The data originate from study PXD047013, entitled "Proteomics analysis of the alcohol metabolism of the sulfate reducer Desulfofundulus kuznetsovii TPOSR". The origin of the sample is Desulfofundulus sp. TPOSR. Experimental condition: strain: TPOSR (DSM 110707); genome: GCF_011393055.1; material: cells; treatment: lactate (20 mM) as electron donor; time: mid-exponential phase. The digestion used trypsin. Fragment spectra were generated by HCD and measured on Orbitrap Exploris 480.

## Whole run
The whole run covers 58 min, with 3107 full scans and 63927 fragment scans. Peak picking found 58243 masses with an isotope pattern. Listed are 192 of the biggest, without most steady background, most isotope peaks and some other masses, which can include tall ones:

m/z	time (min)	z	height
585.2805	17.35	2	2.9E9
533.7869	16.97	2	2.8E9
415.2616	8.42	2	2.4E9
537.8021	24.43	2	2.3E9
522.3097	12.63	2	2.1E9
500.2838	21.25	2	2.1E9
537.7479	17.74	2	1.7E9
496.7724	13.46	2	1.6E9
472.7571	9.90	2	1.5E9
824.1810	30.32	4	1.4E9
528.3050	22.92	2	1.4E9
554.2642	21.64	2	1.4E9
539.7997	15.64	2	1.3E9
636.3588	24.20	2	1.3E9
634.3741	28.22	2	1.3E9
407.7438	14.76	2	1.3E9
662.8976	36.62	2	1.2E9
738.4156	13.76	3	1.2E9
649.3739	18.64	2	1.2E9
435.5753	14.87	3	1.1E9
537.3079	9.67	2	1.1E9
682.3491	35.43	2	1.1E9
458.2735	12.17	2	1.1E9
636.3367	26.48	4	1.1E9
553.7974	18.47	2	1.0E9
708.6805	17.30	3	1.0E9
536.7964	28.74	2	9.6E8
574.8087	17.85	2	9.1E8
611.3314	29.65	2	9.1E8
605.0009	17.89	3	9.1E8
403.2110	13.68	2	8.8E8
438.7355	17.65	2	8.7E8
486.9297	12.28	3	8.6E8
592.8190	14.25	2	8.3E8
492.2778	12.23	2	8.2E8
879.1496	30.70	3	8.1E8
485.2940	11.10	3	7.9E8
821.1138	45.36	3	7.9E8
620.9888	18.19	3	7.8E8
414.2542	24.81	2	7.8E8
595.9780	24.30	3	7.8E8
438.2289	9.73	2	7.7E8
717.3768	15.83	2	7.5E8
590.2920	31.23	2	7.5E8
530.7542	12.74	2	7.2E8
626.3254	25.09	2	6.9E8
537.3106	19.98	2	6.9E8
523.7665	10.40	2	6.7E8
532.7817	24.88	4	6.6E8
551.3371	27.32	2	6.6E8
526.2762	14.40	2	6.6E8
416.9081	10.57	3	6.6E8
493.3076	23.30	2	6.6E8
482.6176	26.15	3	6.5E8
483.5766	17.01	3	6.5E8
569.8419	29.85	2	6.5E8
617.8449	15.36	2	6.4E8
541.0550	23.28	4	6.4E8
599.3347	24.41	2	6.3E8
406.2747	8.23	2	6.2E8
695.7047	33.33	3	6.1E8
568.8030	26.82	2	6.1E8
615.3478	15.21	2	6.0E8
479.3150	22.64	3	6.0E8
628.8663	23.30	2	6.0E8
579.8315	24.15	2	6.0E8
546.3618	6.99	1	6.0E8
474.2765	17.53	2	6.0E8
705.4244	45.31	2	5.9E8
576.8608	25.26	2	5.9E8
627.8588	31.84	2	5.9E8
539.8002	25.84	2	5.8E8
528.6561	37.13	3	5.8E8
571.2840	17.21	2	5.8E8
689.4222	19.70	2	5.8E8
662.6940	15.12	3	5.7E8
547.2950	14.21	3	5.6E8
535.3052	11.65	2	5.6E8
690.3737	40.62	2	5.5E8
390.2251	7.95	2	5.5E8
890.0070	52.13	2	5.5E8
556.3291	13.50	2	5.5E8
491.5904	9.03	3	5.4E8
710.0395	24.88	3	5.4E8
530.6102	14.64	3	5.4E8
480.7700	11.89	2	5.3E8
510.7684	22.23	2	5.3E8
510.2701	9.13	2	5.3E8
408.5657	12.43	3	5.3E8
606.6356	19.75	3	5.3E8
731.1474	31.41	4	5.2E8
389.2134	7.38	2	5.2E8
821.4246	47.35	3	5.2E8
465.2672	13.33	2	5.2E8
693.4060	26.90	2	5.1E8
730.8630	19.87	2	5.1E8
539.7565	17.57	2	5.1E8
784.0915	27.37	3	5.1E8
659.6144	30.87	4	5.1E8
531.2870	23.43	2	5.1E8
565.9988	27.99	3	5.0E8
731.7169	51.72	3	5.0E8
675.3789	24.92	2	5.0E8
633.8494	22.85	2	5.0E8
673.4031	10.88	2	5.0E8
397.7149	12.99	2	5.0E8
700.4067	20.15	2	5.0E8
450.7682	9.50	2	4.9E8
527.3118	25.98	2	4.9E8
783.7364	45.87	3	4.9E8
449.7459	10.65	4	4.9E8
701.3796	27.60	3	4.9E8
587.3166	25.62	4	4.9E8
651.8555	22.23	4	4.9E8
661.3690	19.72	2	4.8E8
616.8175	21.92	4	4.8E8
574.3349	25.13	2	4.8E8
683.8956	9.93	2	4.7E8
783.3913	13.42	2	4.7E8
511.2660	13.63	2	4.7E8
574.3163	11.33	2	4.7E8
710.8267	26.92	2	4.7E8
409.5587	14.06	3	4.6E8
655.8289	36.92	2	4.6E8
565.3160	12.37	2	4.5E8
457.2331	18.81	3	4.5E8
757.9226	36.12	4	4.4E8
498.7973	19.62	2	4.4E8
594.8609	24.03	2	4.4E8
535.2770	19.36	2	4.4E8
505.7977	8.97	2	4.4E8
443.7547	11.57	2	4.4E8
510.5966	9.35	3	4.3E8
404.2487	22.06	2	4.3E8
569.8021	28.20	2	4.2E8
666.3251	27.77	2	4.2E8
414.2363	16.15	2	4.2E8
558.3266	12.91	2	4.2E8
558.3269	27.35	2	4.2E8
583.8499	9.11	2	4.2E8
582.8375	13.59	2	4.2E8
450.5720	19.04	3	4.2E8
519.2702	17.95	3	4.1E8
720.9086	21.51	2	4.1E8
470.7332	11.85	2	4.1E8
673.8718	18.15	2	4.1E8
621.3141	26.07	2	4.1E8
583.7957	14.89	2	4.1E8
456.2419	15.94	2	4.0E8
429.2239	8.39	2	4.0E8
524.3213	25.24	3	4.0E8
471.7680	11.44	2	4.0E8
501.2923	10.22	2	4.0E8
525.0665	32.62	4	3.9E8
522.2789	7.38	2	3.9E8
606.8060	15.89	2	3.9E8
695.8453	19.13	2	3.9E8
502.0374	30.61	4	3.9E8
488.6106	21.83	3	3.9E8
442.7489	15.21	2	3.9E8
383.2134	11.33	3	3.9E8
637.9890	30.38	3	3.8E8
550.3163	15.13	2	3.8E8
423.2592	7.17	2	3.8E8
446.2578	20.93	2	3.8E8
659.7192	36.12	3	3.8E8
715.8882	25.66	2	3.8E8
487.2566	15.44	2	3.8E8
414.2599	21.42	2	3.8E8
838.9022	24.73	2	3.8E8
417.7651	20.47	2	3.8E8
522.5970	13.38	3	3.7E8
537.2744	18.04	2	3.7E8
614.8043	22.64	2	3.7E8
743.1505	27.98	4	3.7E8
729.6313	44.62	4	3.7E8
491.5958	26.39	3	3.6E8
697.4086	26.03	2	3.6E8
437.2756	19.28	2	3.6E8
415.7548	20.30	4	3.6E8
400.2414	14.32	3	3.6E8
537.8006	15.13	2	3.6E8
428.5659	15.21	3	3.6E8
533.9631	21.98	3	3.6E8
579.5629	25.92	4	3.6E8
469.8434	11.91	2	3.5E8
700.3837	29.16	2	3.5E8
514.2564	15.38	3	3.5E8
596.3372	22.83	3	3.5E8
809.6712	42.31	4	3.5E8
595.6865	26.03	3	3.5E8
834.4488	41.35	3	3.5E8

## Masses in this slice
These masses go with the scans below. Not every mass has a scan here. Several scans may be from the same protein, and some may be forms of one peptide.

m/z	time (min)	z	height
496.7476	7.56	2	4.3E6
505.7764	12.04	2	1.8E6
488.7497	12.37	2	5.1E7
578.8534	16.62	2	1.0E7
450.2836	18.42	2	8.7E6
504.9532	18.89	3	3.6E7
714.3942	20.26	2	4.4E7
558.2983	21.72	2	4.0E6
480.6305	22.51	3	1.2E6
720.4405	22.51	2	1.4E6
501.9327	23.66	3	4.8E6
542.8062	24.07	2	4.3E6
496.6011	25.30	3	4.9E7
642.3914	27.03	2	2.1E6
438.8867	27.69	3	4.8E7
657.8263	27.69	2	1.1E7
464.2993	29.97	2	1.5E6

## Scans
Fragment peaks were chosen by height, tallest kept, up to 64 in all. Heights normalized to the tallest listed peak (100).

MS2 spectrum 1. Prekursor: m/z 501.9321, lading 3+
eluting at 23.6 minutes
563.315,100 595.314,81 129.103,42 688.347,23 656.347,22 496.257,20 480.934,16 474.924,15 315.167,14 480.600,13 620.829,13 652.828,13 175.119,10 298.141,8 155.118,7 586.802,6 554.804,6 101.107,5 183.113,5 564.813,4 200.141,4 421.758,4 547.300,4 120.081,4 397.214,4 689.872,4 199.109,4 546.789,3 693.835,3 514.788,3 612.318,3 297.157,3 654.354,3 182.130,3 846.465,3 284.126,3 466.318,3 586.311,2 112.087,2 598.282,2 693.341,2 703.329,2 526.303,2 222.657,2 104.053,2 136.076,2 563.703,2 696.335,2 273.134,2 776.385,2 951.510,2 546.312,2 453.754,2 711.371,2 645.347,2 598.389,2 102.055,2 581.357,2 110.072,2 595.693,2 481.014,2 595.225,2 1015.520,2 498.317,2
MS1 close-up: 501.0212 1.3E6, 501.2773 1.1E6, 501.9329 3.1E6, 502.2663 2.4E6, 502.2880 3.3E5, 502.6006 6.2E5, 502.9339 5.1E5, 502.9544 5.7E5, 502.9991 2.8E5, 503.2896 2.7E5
Fragment annotation:
y1 175.119
y3^2 222.657
y6^2 397.214
y7^2 453.754
y9^2 546.789
y10^2 595.314
y11^2 652.828
y12^2 688.347
b2 200.141
b3 315.167
b6 598.282
b7 711.371
y4-17 498.317
y5-17 645.347
y6-17 776.385
y7-64^2 421.758
y9-64^2 514.788
y10-64^2 563.315
y10-18^2 586.311
y10-17^2 586.802
y11-64^2 620.829
y12-64^2 656.347
b2-18 182.130
b2-17 183.113
b3-18 297.157
b3-17 298.141
a1 101.107
parent-64^3 480.600
parent-17^3 496.257
internal ADP 284.126
imm(E) 102.055
imm(M) 104.053
imm(R-17) 112.087
parent-64^3+i 480.934
ID: KADPGELMM[Oxidation]ALRR
Probability correct: 80%
Close rivals: KADPGELM[Oxidation]MALRR - 20%
Same sequence; the site is what is uncertain.
Source protein: Quinone-modifying oxidoreductase subunit QmoC (SAMN02745219_03062, A0A1M6L5C9, Desulfofundulus thermosubterraneus)

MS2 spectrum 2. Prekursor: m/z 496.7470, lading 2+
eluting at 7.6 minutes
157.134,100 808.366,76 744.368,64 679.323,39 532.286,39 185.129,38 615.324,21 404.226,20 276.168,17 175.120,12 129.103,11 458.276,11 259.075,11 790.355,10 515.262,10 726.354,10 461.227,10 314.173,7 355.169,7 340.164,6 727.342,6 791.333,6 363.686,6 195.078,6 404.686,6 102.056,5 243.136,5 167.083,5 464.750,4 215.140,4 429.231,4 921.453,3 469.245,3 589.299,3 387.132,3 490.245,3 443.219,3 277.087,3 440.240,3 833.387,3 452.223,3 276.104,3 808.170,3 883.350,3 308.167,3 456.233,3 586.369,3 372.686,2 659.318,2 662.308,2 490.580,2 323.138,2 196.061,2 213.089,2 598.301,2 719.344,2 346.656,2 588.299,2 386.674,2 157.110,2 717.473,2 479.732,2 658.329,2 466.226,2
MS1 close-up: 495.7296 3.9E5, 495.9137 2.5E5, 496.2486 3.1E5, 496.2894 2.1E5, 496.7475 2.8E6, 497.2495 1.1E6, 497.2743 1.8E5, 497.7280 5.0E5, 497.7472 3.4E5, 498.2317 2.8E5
Fragment annotation:
y1 175.120
y2 276.168
y3 404.226
y4 532.286
y5 679.323
y5^2 340.164
y6 808.366
y6^2 404.686
y7 921.453
y7^2 461.227
b2 185.129
b3 314.173
y1-18 157.110
y4-17 515.262
y5-64 615.324
y5-64^2 308.167
y6-64 744.368
y6-18 790.355
y6-17 791.333
y6-64^2 372.686
y7-64^2 429.231
y7-18^2 452.223
a2 157.134
parent-64^2 464.750
internal LE-28 215.140
internal LE 243.136
internal EM[Oxidation]-18 259.075
internal M[Oxidation]Q 276.104
internal EM[Oxidation] 277.087
imm(E) 102.056
ID: ALEM[Oxidation]QQTR
Probability correct: 99%
Source protein: Quinone-modifying oxidoreductase subunit QmoC (SAMN02745219_03062, A0A1M6L5C9, Desulfofundulus thermosubterraneus)

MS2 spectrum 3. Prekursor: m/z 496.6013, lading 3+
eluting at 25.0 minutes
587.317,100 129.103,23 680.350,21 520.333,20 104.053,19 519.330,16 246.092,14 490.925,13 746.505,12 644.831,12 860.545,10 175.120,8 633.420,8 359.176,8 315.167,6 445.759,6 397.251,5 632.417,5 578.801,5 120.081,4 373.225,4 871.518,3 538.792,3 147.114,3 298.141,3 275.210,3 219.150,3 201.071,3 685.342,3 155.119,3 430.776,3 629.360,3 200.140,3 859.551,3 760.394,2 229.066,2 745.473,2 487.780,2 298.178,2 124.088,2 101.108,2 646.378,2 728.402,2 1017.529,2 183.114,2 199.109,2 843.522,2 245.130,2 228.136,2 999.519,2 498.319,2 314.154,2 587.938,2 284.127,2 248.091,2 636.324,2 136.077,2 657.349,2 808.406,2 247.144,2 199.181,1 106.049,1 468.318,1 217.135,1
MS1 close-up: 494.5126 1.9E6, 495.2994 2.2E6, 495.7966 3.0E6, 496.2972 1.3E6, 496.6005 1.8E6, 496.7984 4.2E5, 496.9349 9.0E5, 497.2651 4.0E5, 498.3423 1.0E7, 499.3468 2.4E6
Fragment annotation:
y1 175.120
y5 646.378
y7^2 445.759
y9^2 538.792
y10^2 587.317
y11^2 644.831
y12^2 680.350
b2 200.140
b3 315.167
y4-17 498.319
y5-17 629.360
y6-17 760.394
y10-17^2 578.801
y11-17^2 636.324
b2-17 183.114
b3-17 298.141
a1 101.108
parent-17^3 490.925
internal ADP 284.127
imm(M) 104.053
ID: KADPGELMMALRR
Probability correct: 99%
Source protein: Quinone-modifying oxidoreductase subunit QmoC (SAMN02745219_03062, A0A1M6L5C9, Desulfofundulus thermosubterraneus)

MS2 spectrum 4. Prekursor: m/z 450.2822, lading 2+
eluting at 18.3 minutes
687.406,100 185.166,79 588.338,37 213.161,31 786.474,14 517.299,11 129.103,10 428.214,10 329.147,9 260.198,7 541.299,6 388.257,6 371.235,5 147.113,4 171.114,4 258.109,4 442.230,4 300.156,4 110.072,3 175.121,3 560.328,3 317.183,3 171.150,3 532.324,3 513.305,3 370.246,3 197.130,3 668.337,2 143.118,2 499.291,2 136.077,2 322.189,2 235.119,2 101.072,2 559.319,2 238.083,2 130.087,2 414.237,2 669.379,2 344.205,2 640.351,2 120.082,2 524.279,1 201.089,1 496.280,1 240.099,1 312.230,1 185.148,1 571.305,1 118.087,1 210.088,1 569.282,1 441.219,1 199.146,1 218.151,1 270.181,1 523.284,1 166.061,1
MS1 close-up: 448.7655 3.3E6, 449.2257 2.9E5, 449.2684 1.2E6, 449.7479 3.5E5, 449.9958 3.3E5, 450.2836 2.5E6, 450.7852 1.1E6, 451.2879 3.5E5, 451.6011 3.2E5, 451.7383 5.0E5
Fragment annotation:
y1 147.113
y2 260.198
y3 388.257
y4 517.299
y5 588.338
y6 687.406
y6^2 344.205
y7 786.474
b2 213.161
b3 312.230
y1-18 129.103
y1-17 130.087
y3-18 370.246
y4-18 499.291
y5-17 571.305
a2 185.166
internal VA-28 143.118
internal VA 171.114
internal VV-28 171.150
internal VV 199.146
internal AE 201.089
internal EQ-18 240.099
internal EQ 258.109
internal VVA 270.181
internal VAE 300.156
internal AEQ 329.147
internal VAEQ 428.214
internal AEQL 442.230
imm(Q) 101.072
ID: LVVAEQLK
Probability correct: 99%
Source protein: a variant or close relative of Serine--tRNA ligase (serS, A0A1M6LFE2, Desulfofundulus thermosubterraneus)

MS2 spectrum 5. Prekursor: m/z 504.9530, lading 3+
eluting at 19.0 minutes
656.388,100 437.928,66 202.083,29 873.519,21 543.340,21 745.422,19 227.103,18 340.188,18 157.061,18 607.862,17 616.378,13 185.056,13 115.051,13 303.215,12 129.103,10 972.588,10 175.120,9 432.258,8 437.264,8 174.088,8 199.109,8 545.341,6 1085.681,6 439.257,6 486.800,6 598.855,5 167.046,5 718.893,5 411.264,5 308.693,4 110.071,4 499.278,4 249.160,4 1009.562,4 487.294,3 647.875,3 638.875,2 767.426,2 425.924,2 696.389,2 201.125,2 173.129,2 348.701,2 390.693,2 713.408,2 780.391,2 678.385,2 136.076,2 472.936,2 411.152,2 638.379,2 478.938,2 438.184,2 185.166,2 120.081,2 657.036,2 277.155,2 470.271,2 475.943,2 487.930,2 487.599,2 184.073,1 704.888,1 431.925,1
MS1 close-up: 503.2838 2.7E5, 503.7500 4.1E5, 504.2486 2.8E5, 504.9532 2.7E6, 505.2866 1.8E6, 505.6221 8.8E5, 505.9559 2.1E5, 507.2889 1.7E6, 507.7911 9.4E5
Fragment annotation: none
ID: not identified

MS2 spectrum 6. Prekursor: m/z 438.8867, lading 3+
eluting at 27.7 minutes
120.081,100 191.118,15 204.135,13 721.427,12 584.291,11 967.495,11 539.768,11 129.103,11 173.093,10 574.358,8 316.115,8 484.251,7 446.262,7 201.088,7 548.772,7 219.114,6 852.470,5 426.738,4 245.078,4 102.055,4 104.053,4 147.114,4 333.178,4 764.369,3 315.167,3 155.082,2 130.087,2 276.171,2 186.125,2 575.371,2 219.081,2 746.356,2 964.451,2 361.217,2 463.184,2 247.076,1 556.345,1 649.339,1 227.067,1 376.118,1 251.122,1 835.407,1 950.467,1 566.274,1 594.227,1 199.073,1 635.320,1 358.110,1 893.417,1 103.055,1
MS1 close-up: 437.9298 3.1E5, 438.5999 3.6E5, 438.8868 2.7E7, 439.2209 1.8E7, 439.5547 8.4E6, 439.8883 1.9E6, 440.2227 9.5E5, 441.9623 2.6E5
Fragment annotation:
y1 147.114
y2 204.135
y3 333.178
y4 446.262
y5 574.358
y6 721.427
y6^2 361.217
y7 852.470
y7^2 426.738
y8 967.495
y8^2 484.251
y9^2 548.772
y10^2 584.291
b2 219.114
b4 463.184
b5 594.227
y1-18 129.103
y1-17 130.087
y2-18 186.125
y3-18 315.167
y5-18 556.345
y8-17 950.467
y9-18^2 539.768
a2 191.118
internal AE-28 173.093
internal AE 201.088
internal DM-28 219.081
internal ED-18 227.067
internal ED 245.078
internal DM 247.076
internal FK 276.171
internal AED 316.115
internal EDM-18 358.110
internal EDM 376.118
imm(E) 102.055
imm(M) 104.053
imm(F) 120.081
ID: FAEDMFKLEGK
Probability correct: 99%
Source protein: Serine--tRNA ligase (serS, A0A1M6LFE2, Desulfofundulus thermosubterraneus)

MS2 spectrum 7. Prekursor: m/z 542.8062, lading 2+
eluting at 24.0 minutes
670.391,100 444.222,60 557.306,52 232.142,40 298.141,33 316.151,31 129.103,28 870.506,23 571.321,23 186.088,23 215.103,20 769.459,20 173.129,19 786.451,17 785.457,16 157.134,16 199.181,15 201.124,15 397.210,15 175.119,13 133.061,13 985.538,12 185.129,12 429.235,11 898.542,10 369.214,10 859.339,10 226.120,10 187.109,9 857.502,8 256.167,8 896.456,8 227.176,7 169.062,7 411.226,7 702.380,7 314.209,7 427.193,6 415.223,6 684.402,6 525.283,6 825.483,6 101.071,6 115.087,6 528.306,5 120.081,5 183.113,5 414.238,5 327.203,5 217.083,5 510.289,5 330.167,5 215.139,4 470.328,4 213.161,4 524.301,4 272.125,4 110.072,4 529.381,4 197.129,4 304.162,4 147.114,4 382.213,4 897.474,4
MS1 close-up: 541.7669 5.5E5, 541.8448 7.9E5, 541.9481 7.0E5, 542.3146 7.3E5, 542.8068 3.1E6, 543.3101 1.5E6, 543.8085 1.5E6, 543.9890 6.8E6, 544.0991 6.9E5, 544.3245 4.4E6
Fragment annotation:
y1 175.119
y2 232.142
y4 444.222
y5 557.306
y6 670.391
y7 769.459
y8 870.506
y9 985.538
b2 215.103
b3 316.151
b4 415.223
b5 528.306
y4-17 427.193
b3-18 298.141
b4-18 397.210
b5-18 510.289
a2 187.109
internal TV-28 173.129
internal TV-18 183.113
internal LL-28 199.181
internal TV 201.124
internal VL 213.161
internal DT 217.083
internal LL 227.176
internal TVL 314.209
internal DTVL 429.235
ID: VDTVLLPN[Deamidated]GR
Probability correct: 99%
Source protein: ADP-ribose pyrophosphatase (SAMN02745219_03176, A0A1M6LKS8, Desulfofundulus thermosubterraneus)

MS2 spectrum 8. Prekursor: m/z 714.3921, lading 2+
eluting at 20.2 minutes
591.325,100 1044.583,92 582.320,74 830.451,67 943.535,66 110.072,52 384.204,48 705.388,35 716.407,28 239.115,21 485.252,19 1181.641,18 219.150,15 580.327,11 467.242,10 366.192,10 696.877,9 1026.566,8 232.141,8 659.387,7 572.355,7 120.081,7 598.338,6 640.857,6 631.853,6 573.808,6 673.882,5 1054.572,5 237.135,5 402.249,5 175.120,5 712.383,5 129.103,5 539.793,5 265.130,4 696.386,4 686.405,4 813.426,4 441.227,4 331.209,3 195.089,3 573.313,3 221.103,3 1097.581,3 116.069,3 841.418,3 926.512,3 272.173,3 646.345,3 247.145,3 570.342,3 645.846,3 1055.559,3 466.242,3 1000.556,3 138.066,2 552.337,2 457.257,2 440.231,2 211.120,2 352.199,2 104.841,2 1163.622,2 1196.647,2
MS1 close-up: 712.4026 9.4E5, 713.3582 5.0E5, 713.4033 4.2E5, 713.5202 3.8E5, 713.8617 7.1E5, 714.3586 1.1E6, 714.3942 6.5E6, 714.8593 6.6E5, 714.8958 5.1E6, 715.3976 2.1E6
Fragment annotation:
y1 175.120
y2 232.141
y3 331.209
y4 402.249
y6 572.355
y7 659.387
y8 716.407
y9 830.451
y10 943.535
y11 1044.583
y12 1181.641
y12^2 591.325
y13^2 640.857
b2 247.145
b3 384.204
b4 485.252
b5 598.338
b6 712.383
b11 1097.581
b12 1196.647
y9-17 813.426
y10-17 926.512
y11-18 1026.566
y12-18 1163.622
y12-18^2 582.320
y13-18^2 631.853
b3-18 366.192
b4-18 467.242
b5-18 580.327
a2 219.150
a4 457.257
a5 570.342
parent-18^2 705.388
internal HT-28 211.120
internal HT-18 221.103
internal VH 237.135
internal HT 239.115
internal HTL 352.199
internal HTLN 466.242
imm(H) 110.072
imm(F) 120.081
ID: FVHTLNGSGLAVGR
Probability correct: 99%
Source protein: Serine--tRNA ligase (serS, A0A1M6LFE2, Desulfofundulus thermosubterraneus)

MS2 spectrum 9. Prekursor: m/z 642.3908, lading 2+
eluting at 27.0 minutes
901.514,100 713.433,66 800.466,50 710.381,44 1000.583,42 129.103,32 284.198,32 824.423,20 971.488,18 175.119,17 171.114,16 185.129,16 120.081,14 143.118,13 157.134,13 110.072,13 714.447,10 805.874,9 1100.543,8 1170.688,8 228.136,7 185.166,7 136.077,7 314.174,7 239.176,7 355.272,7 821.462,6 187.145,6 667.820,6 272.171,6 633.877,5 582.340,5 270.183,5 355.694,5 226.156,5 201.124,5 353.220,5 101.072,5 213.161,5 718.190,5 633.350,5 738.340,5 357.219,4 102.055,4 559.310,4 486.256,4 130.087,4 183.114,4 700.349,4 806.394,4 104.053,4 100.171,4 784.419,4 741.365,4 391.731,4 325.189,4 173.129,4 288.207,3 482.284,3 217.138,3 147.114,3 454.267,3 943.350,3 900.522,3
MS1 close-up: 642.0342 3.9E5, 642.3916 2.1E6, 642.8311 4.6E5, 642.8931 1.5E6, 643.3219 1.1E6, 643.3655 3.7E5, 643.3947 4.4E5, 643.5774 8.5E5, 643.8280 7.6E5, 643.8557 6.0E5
Fragment annotation:
y1 175.119
y2 288.207
y7 713.433
y7^2 357.219
y8 800.466
y9 901.514
y10 1000.583
y12 1170.688
b2 171.114
b3 284.198
y8-18^2 391.731
a2 143.118
parent-17^2 633.877
internal VT-28 173.129
internal VT-18 183.114
internal IV-28 185.166
internal VT 201.124
internal IV 213.161
internal GAV 228.136
internal GIV 270.183
ID: IGIVTSPTGAVLR
Probability correct: 99%
Source protein: Exodeoxyribonuclease 7 large subunit (xseA, A0A1M6I5I7, Desulfofundulus thermosubterraneus)

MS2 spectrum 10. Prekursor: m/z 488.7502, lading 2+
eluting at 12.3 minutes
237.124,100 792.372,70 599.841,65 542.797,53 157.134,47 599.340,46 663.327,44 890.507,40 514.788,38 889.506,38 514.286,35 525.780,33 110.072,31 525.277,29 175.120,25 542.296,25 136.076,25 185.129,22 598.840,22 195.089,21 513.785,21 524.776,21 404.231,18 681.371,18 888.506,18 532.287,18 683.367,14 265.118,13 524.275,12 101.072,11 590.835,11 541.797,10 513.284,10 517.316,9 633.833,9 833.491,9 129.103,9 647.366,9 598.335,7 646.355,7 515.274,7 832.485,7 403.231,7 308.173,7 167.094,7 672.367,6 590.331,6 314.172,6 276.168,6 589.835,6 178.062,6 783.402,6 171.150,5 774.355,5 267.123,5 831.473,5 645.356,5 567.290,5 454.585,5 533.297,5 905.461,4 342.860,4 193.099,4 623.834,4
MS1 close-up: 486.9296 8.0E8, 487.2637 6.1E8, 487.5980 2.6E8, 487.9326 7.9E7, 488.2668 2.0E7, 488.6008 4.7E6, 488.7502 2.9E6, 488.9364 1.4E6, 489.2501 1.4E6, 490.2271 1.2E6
Relative to scan 2, the neutral mass is about 15.99 Da lighter. Shared peaks include scan 2's b2, b3, y1, y2, y3 and y4. Shifted by that mass: that scan's y5 to 663.327, y6 to 792.372, y7 to 905.461.
Fragment annotation:
y1 175.120
y2 276.168
y3 404.231
y4 532.287
y5 663.327
y6 792.372
y7 905.461
b2 185.129
b3 314.172
y6-18 774.355
a2 157.134
imm(Q) 101.072
ID: ALEMQQTR
Probability correct: 99%
Source protein: Quinone-modifying oxidoreductase subunit QmoC (SAMN02745219_03062, A0A1M6L5C9, Desulfofundulus thermosubterraneus)

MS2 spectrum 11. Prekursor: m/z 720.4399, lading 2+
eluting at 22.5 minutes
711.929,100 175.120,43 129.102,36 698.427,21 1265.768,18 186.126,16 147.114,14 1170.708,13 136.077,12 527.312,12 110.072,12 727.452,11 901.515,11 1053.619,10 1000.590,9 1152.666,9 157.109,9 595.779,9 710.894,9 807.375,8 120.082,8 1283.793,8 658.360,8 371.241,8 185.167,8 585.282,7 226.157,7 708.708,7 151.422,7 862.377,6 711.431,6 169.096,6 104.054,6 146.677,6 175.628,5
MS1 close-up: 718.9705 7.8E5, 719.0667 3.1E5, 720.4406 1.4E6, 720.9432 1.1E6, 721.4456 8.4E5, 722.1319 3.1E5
Compared with scan 9, this peptide measures about 156.10 Da heavier. Shared peaks include that scan's y1, y9, y10 and y12.
Fragment annotation:
y1 175.120
y9 901.515
y10 1000.590
y12 1170.708
y13 1283.793
b7 727.452
b11 1053.619
b11^2 527.312
b12 1152.666
b13 1265.768
y1-18 157.109
parent-18^2 711.431
parent-17^2 711.929
ID: RIGIVTSPTGAVLR
Probability correct: 99%
Source protein: Exodeoxyribonuclease 7 large subunit (xseA, A0A1M6I5I7, Desulfofundulus thermosubterraneus)

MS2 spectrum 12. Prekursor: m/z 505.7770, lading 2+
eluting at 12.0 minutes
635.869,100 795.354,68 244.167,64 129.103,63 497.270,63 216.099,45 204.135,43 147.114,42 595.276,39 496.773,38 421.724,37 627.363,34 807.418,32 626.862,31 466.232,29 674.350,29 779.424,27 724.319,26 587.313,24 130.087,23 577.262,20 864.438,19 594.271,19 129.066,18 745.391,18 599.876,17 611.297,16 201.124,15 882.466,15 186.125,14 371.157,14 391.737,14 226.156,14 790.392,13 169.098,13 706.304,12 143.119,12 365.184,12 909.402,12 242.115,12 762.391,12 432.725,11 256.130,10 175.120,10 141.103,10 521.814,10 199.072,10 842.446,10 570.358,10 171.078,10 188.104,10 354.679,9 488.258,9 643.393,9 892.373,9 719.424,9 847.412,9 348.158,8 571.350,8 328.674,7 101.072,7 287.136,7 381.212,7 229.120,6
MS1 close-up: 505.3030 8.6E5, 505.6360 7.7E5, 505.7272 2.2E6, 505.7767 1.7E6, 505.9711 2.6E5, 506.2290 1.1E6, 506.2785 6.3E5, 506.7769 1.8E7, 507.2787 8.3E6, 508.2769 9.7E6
Fragment annotation:
y1 147.114
y2 204.135
y6 719.424
b4 611.297
b5^2 354.679
b6 807.418
b7 864.438
b7^2 432.725
y1-18 129.103
y1-17 130.087
y2-18 186.125
b4-17 594.271
b6-17 790.392
b7-17 847.412
a1 101.072
a6 779.424
parent-18^2 496.773
ID: QYRYPVGK
Probability correct: 99%
Source protein: ADP-ribose pyrophosphatase (SAMN02745219_03176, A0A1M6LKS8, Desulfofundulus thermosubterraneus)
Probable second peptide in the scan: GLPASPGAASGK, charge 2, m/z 506.78; its peaks: y7 587.313, y8 674.350, y9 745.391, y10 842.446

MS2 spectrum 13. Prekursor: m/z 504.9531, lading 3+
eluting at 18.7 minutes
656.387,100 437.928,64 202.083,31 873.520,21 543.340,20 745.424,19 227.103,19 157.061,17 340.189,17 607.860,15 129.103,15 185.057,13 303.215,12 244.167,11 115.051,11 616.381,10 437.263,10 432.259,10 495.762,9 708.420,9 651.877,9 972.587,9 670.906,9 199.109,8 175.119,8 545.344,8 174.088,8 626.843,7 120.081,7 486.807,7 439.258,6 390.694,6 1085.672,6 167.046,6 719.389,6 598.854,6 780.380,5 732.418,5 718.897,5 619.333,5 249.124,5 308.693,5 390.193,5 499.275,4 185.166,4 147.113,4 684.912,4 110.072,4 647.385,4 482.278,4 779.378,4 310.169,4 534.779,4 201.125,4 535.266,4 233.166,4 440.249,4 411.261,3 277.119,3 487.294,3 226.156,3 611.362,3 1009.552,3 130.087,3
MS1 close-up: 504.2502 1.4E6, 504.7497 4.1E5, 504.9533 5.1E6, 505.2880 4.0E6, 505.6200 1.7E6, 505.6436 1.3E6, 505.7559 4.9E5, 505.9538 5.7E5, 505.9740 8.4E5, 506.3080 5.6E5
Fragment annotation: none
ID: no peptide assigned

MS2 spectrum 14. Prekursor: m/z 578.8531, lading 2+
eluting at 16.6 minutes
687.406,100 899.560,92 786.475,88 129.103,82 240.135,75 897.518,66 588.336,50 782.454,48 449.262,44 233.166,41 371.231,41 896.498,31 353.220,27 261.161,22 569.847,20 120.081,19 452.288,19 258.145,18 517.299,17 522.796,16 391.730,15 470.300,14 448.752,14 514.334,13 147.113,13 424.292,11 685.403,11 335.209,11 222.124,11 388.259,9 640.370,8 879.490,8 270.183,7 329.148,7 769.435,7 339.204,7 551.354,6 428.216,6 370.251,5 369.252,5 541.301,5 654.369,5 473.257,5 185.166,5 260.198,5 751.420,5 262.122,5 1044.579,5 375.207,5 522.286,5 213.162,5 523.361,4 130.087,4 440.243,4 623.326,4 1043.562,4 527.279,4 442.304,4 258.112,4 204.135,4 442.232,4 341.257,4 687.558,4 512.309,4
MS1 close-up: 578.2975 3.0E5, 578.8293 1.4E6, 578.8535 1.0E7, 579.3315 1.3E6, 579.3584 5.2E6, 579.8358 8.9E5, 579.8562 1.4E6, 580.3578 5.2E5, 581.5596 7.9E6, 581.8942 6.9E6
Relative to scan 4, this peptide measures about 257.14 Da heavier. Recurring here: that scan's y1, y2, y3, y4, y5, y6 and y7. Shifted by that mass: that scan's b2 to 470.300 (b4 here).
Fragment annotation:
y1 147.113
y2 260.198
y3 388.259
y4 517.299
y5 588.336
y6 687.406
y7 786.475
y8 899.560
y9^2 514.334
b2 258.145
b3 371.231
b4 470.300
b8 897.518
b8^2 449.262
y1-18 129.103
y1-17 130.087
b2-18 240.135
b3-18 353.220
b4-18 452.288
b5-18 551.354
b8-18 879.490
a4 442.304
parent-18^2 569.847
internal LV-28 185.166
internal LV 213.162
internal EQ 258.112
internal VVA 270.183
internal AEQ 329.148
internal KLV 341.257
internal VAEQ 428.216
internal AEQL 442.232
ID: EKLVVAEQLK
Probability correct: 99%
Source protein: a variant or close relative of Serine--tRNA ligase (serS, A0A1M6LFE2, Desulfofundulus thermosubterraneus)

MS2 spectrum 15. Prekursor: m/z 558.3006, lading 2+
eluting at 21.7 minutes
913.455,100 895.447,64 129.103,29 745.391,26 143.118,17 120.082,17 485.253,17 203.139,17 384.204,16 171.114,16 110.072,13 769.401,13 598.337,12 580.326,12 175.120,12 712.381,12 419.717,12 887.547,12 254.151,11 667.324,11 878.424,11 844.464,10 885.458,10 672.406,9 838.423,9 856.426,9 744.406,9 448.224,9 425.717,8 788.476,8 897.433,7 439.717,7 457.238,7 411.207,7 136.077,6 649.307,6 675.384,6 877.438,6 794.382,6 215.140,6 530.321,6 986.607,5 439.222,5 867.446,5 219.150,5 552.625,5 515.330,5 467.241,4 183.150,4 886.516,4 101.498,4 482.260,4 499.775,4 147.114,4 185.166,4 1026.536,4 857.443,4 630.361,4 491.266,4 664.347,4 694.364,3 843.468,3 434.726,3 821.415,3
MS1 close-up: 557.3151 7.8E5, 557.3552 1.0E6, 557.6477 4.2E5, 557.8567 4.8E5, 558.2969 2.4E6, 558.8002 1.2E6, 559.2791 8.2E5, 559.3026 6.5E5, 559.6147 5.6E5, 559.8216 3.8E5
Against scan 8, this peptide measures about 312.18 Da lighter. Recurring here: scan 8's b3, b4, b5 and b6.
Fragment annotation:
y2 203.139
b3 384.204
b4 485.253
b5 598.337
b6 712.381
b7 769.401
b8 856.426
b9 913.455
b10 1026.536
b4-18 467.241
b5-18 580.326
b6-18 694.364
b8-18 838.423
b8-18^2 419.717
b9-18 895.447
b9-18^2 448.224
a2 219.150
a9 885.458
internal GL-28 143.118
internal GL 171.114
internal TL 215.140
imm(H) 110.072
imm(F) 120.082
ID: FVHTLNGSGLA
Probability correct: 99%
Source protein: Serine--tRNA ligase (serS, A0A1M6LFE2, Desulfofundulus thermosubterraneus)

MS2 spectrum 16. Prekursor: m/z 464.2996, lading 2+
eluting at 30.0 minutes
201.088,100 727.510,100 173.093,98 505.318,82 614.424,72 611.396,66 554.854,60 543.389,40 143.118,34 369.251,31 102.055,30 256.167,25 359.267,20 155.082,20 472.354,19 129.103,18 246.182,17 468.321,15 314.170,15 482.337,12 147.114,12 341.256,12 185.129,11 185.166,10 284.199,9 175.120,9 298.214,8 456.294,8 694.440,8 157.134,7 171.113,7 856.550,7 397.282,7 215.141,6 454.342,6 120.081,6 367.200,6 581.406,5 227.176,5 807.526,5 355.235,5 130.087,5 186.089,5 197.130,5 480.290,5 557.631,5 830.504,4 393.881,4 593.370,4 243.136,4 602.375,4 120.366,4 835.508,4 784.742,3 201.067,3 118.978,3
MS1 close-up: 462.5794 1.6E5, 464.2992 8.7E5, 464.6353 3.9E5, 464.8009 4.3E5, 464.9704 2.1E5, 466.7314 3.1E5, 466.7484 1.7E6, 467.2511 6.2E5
Fragment annotation:
y1 147.114
y2 246.182
y3 359.267
y4 472.354
y5 543.389
y6 614.424
y7 727.510
y8 856.550
b2 201.088
b3 314.170
y1-18 129.103
y1-17 130.087
y3-18 341.256
y4-18 454.342
b4-18 367.200
a2 173.093
internal LA-28 157.134
internal LA 185.129
internal EL-28 215.141
internal LL 227.176
internal EL 243.136
internal LAA 256.167
internal ALL 298.214
internal LAAL 369.251
internal ALLV 397.282
imm(E) 102.055
ID: AELAALLVK
Probability correct: 99%
Source protein: S8 family serine peptidase (GFC01_17090, A0A6N7IVK6, Desulfofundulus thermobenzoicus)

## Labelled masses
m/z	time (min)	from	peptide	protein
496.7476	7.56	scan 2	ALEM[Oxidation]QQTR	Quinone-modifying oxidoreductase subunit QmoC (A0A1M6L5C9)
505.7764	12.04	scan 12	QYRYPVGK	ADP-ribose pyrophosphatase (A0A1M6LKS8)
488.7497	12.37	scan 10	ALEMQQTR	Quinone-modifying oxidoreductase subunit QmoC (A0A1M6L5C9)
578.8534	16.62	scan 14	EKLVVAEQLK	a variant or close relative of serS
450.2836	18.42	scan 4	LVVAEQLK	a variant or close relative of serS
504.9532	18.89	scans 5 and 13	unknown	-
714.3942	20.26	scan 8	FVHTLNGSGLAVGR	serS
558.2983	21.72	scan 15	FVHTLNGSGLA	serS
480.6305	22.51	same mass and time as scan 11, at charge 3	RIGIVTSPTGAVLR	xseA
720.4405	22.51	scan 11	RIGIVTSPTGAVLR	xseA
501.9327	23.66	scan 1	KADPGELMM[Oxidation]ALRR (site uncertain)	Quinone-modifying oxidoreductase subunit QmoC (A0A1M6L5C9)
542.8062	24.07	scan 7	VDTVLLPN[Deamidated]GR	ADP-ribose pyrophosphatase (A0A1M6LKS8)
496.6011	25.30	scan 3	KADPGELMMALRR	Quinone-modifying oxidoreductase subunit QmoC (A0A1M6L5C9)
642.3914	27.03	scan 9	IGIVTSPTGAVLR	xseA
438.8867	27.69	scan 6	FAEDMFKLEGK	serS
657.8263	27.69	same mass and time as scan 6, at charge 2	FAEDMFKLEGK	serS
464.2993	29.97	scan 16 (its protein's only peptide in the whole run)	AELAALLVK	S8 family serine peptidase (A0A6N7IVK6) (rests on one peptide)

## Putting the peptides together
- Scans 1, 2, 3 and 10: 2 peptides of Quinone-modifying oxidoreductase subunit QmoC (SAMN02745219_03062, A0A1M6L5C9, Desulfofundulus thermosubterraneus). These scans cover residues 80-92 and 364-371 of its 381 residues.
- Scans 4, 6, 8, 14 and 15: 5 peptides of Serine--tRNA ligase (serS, A0A1M6LFE2, Desulfofundulus thermosubterraneus) or of its close relatives.
- Scans 7 and 12: 2 peptides of ADP-ribose pyrophosphatase (SAMN02745219_03176, A0A1M6LKS8, Desulfofundulus thermosubterraneus). These scans cover residues 25-34 and 63-70 of its 183 residues.
- Scans 9 and 11: 2 peptides of Exodeoxyribonuclease 7 large subunit (xseA, A0A1M6I5I7, Desulfofundulus thermosubterraneus). These scans cover residues 138-151 of its 402 residues.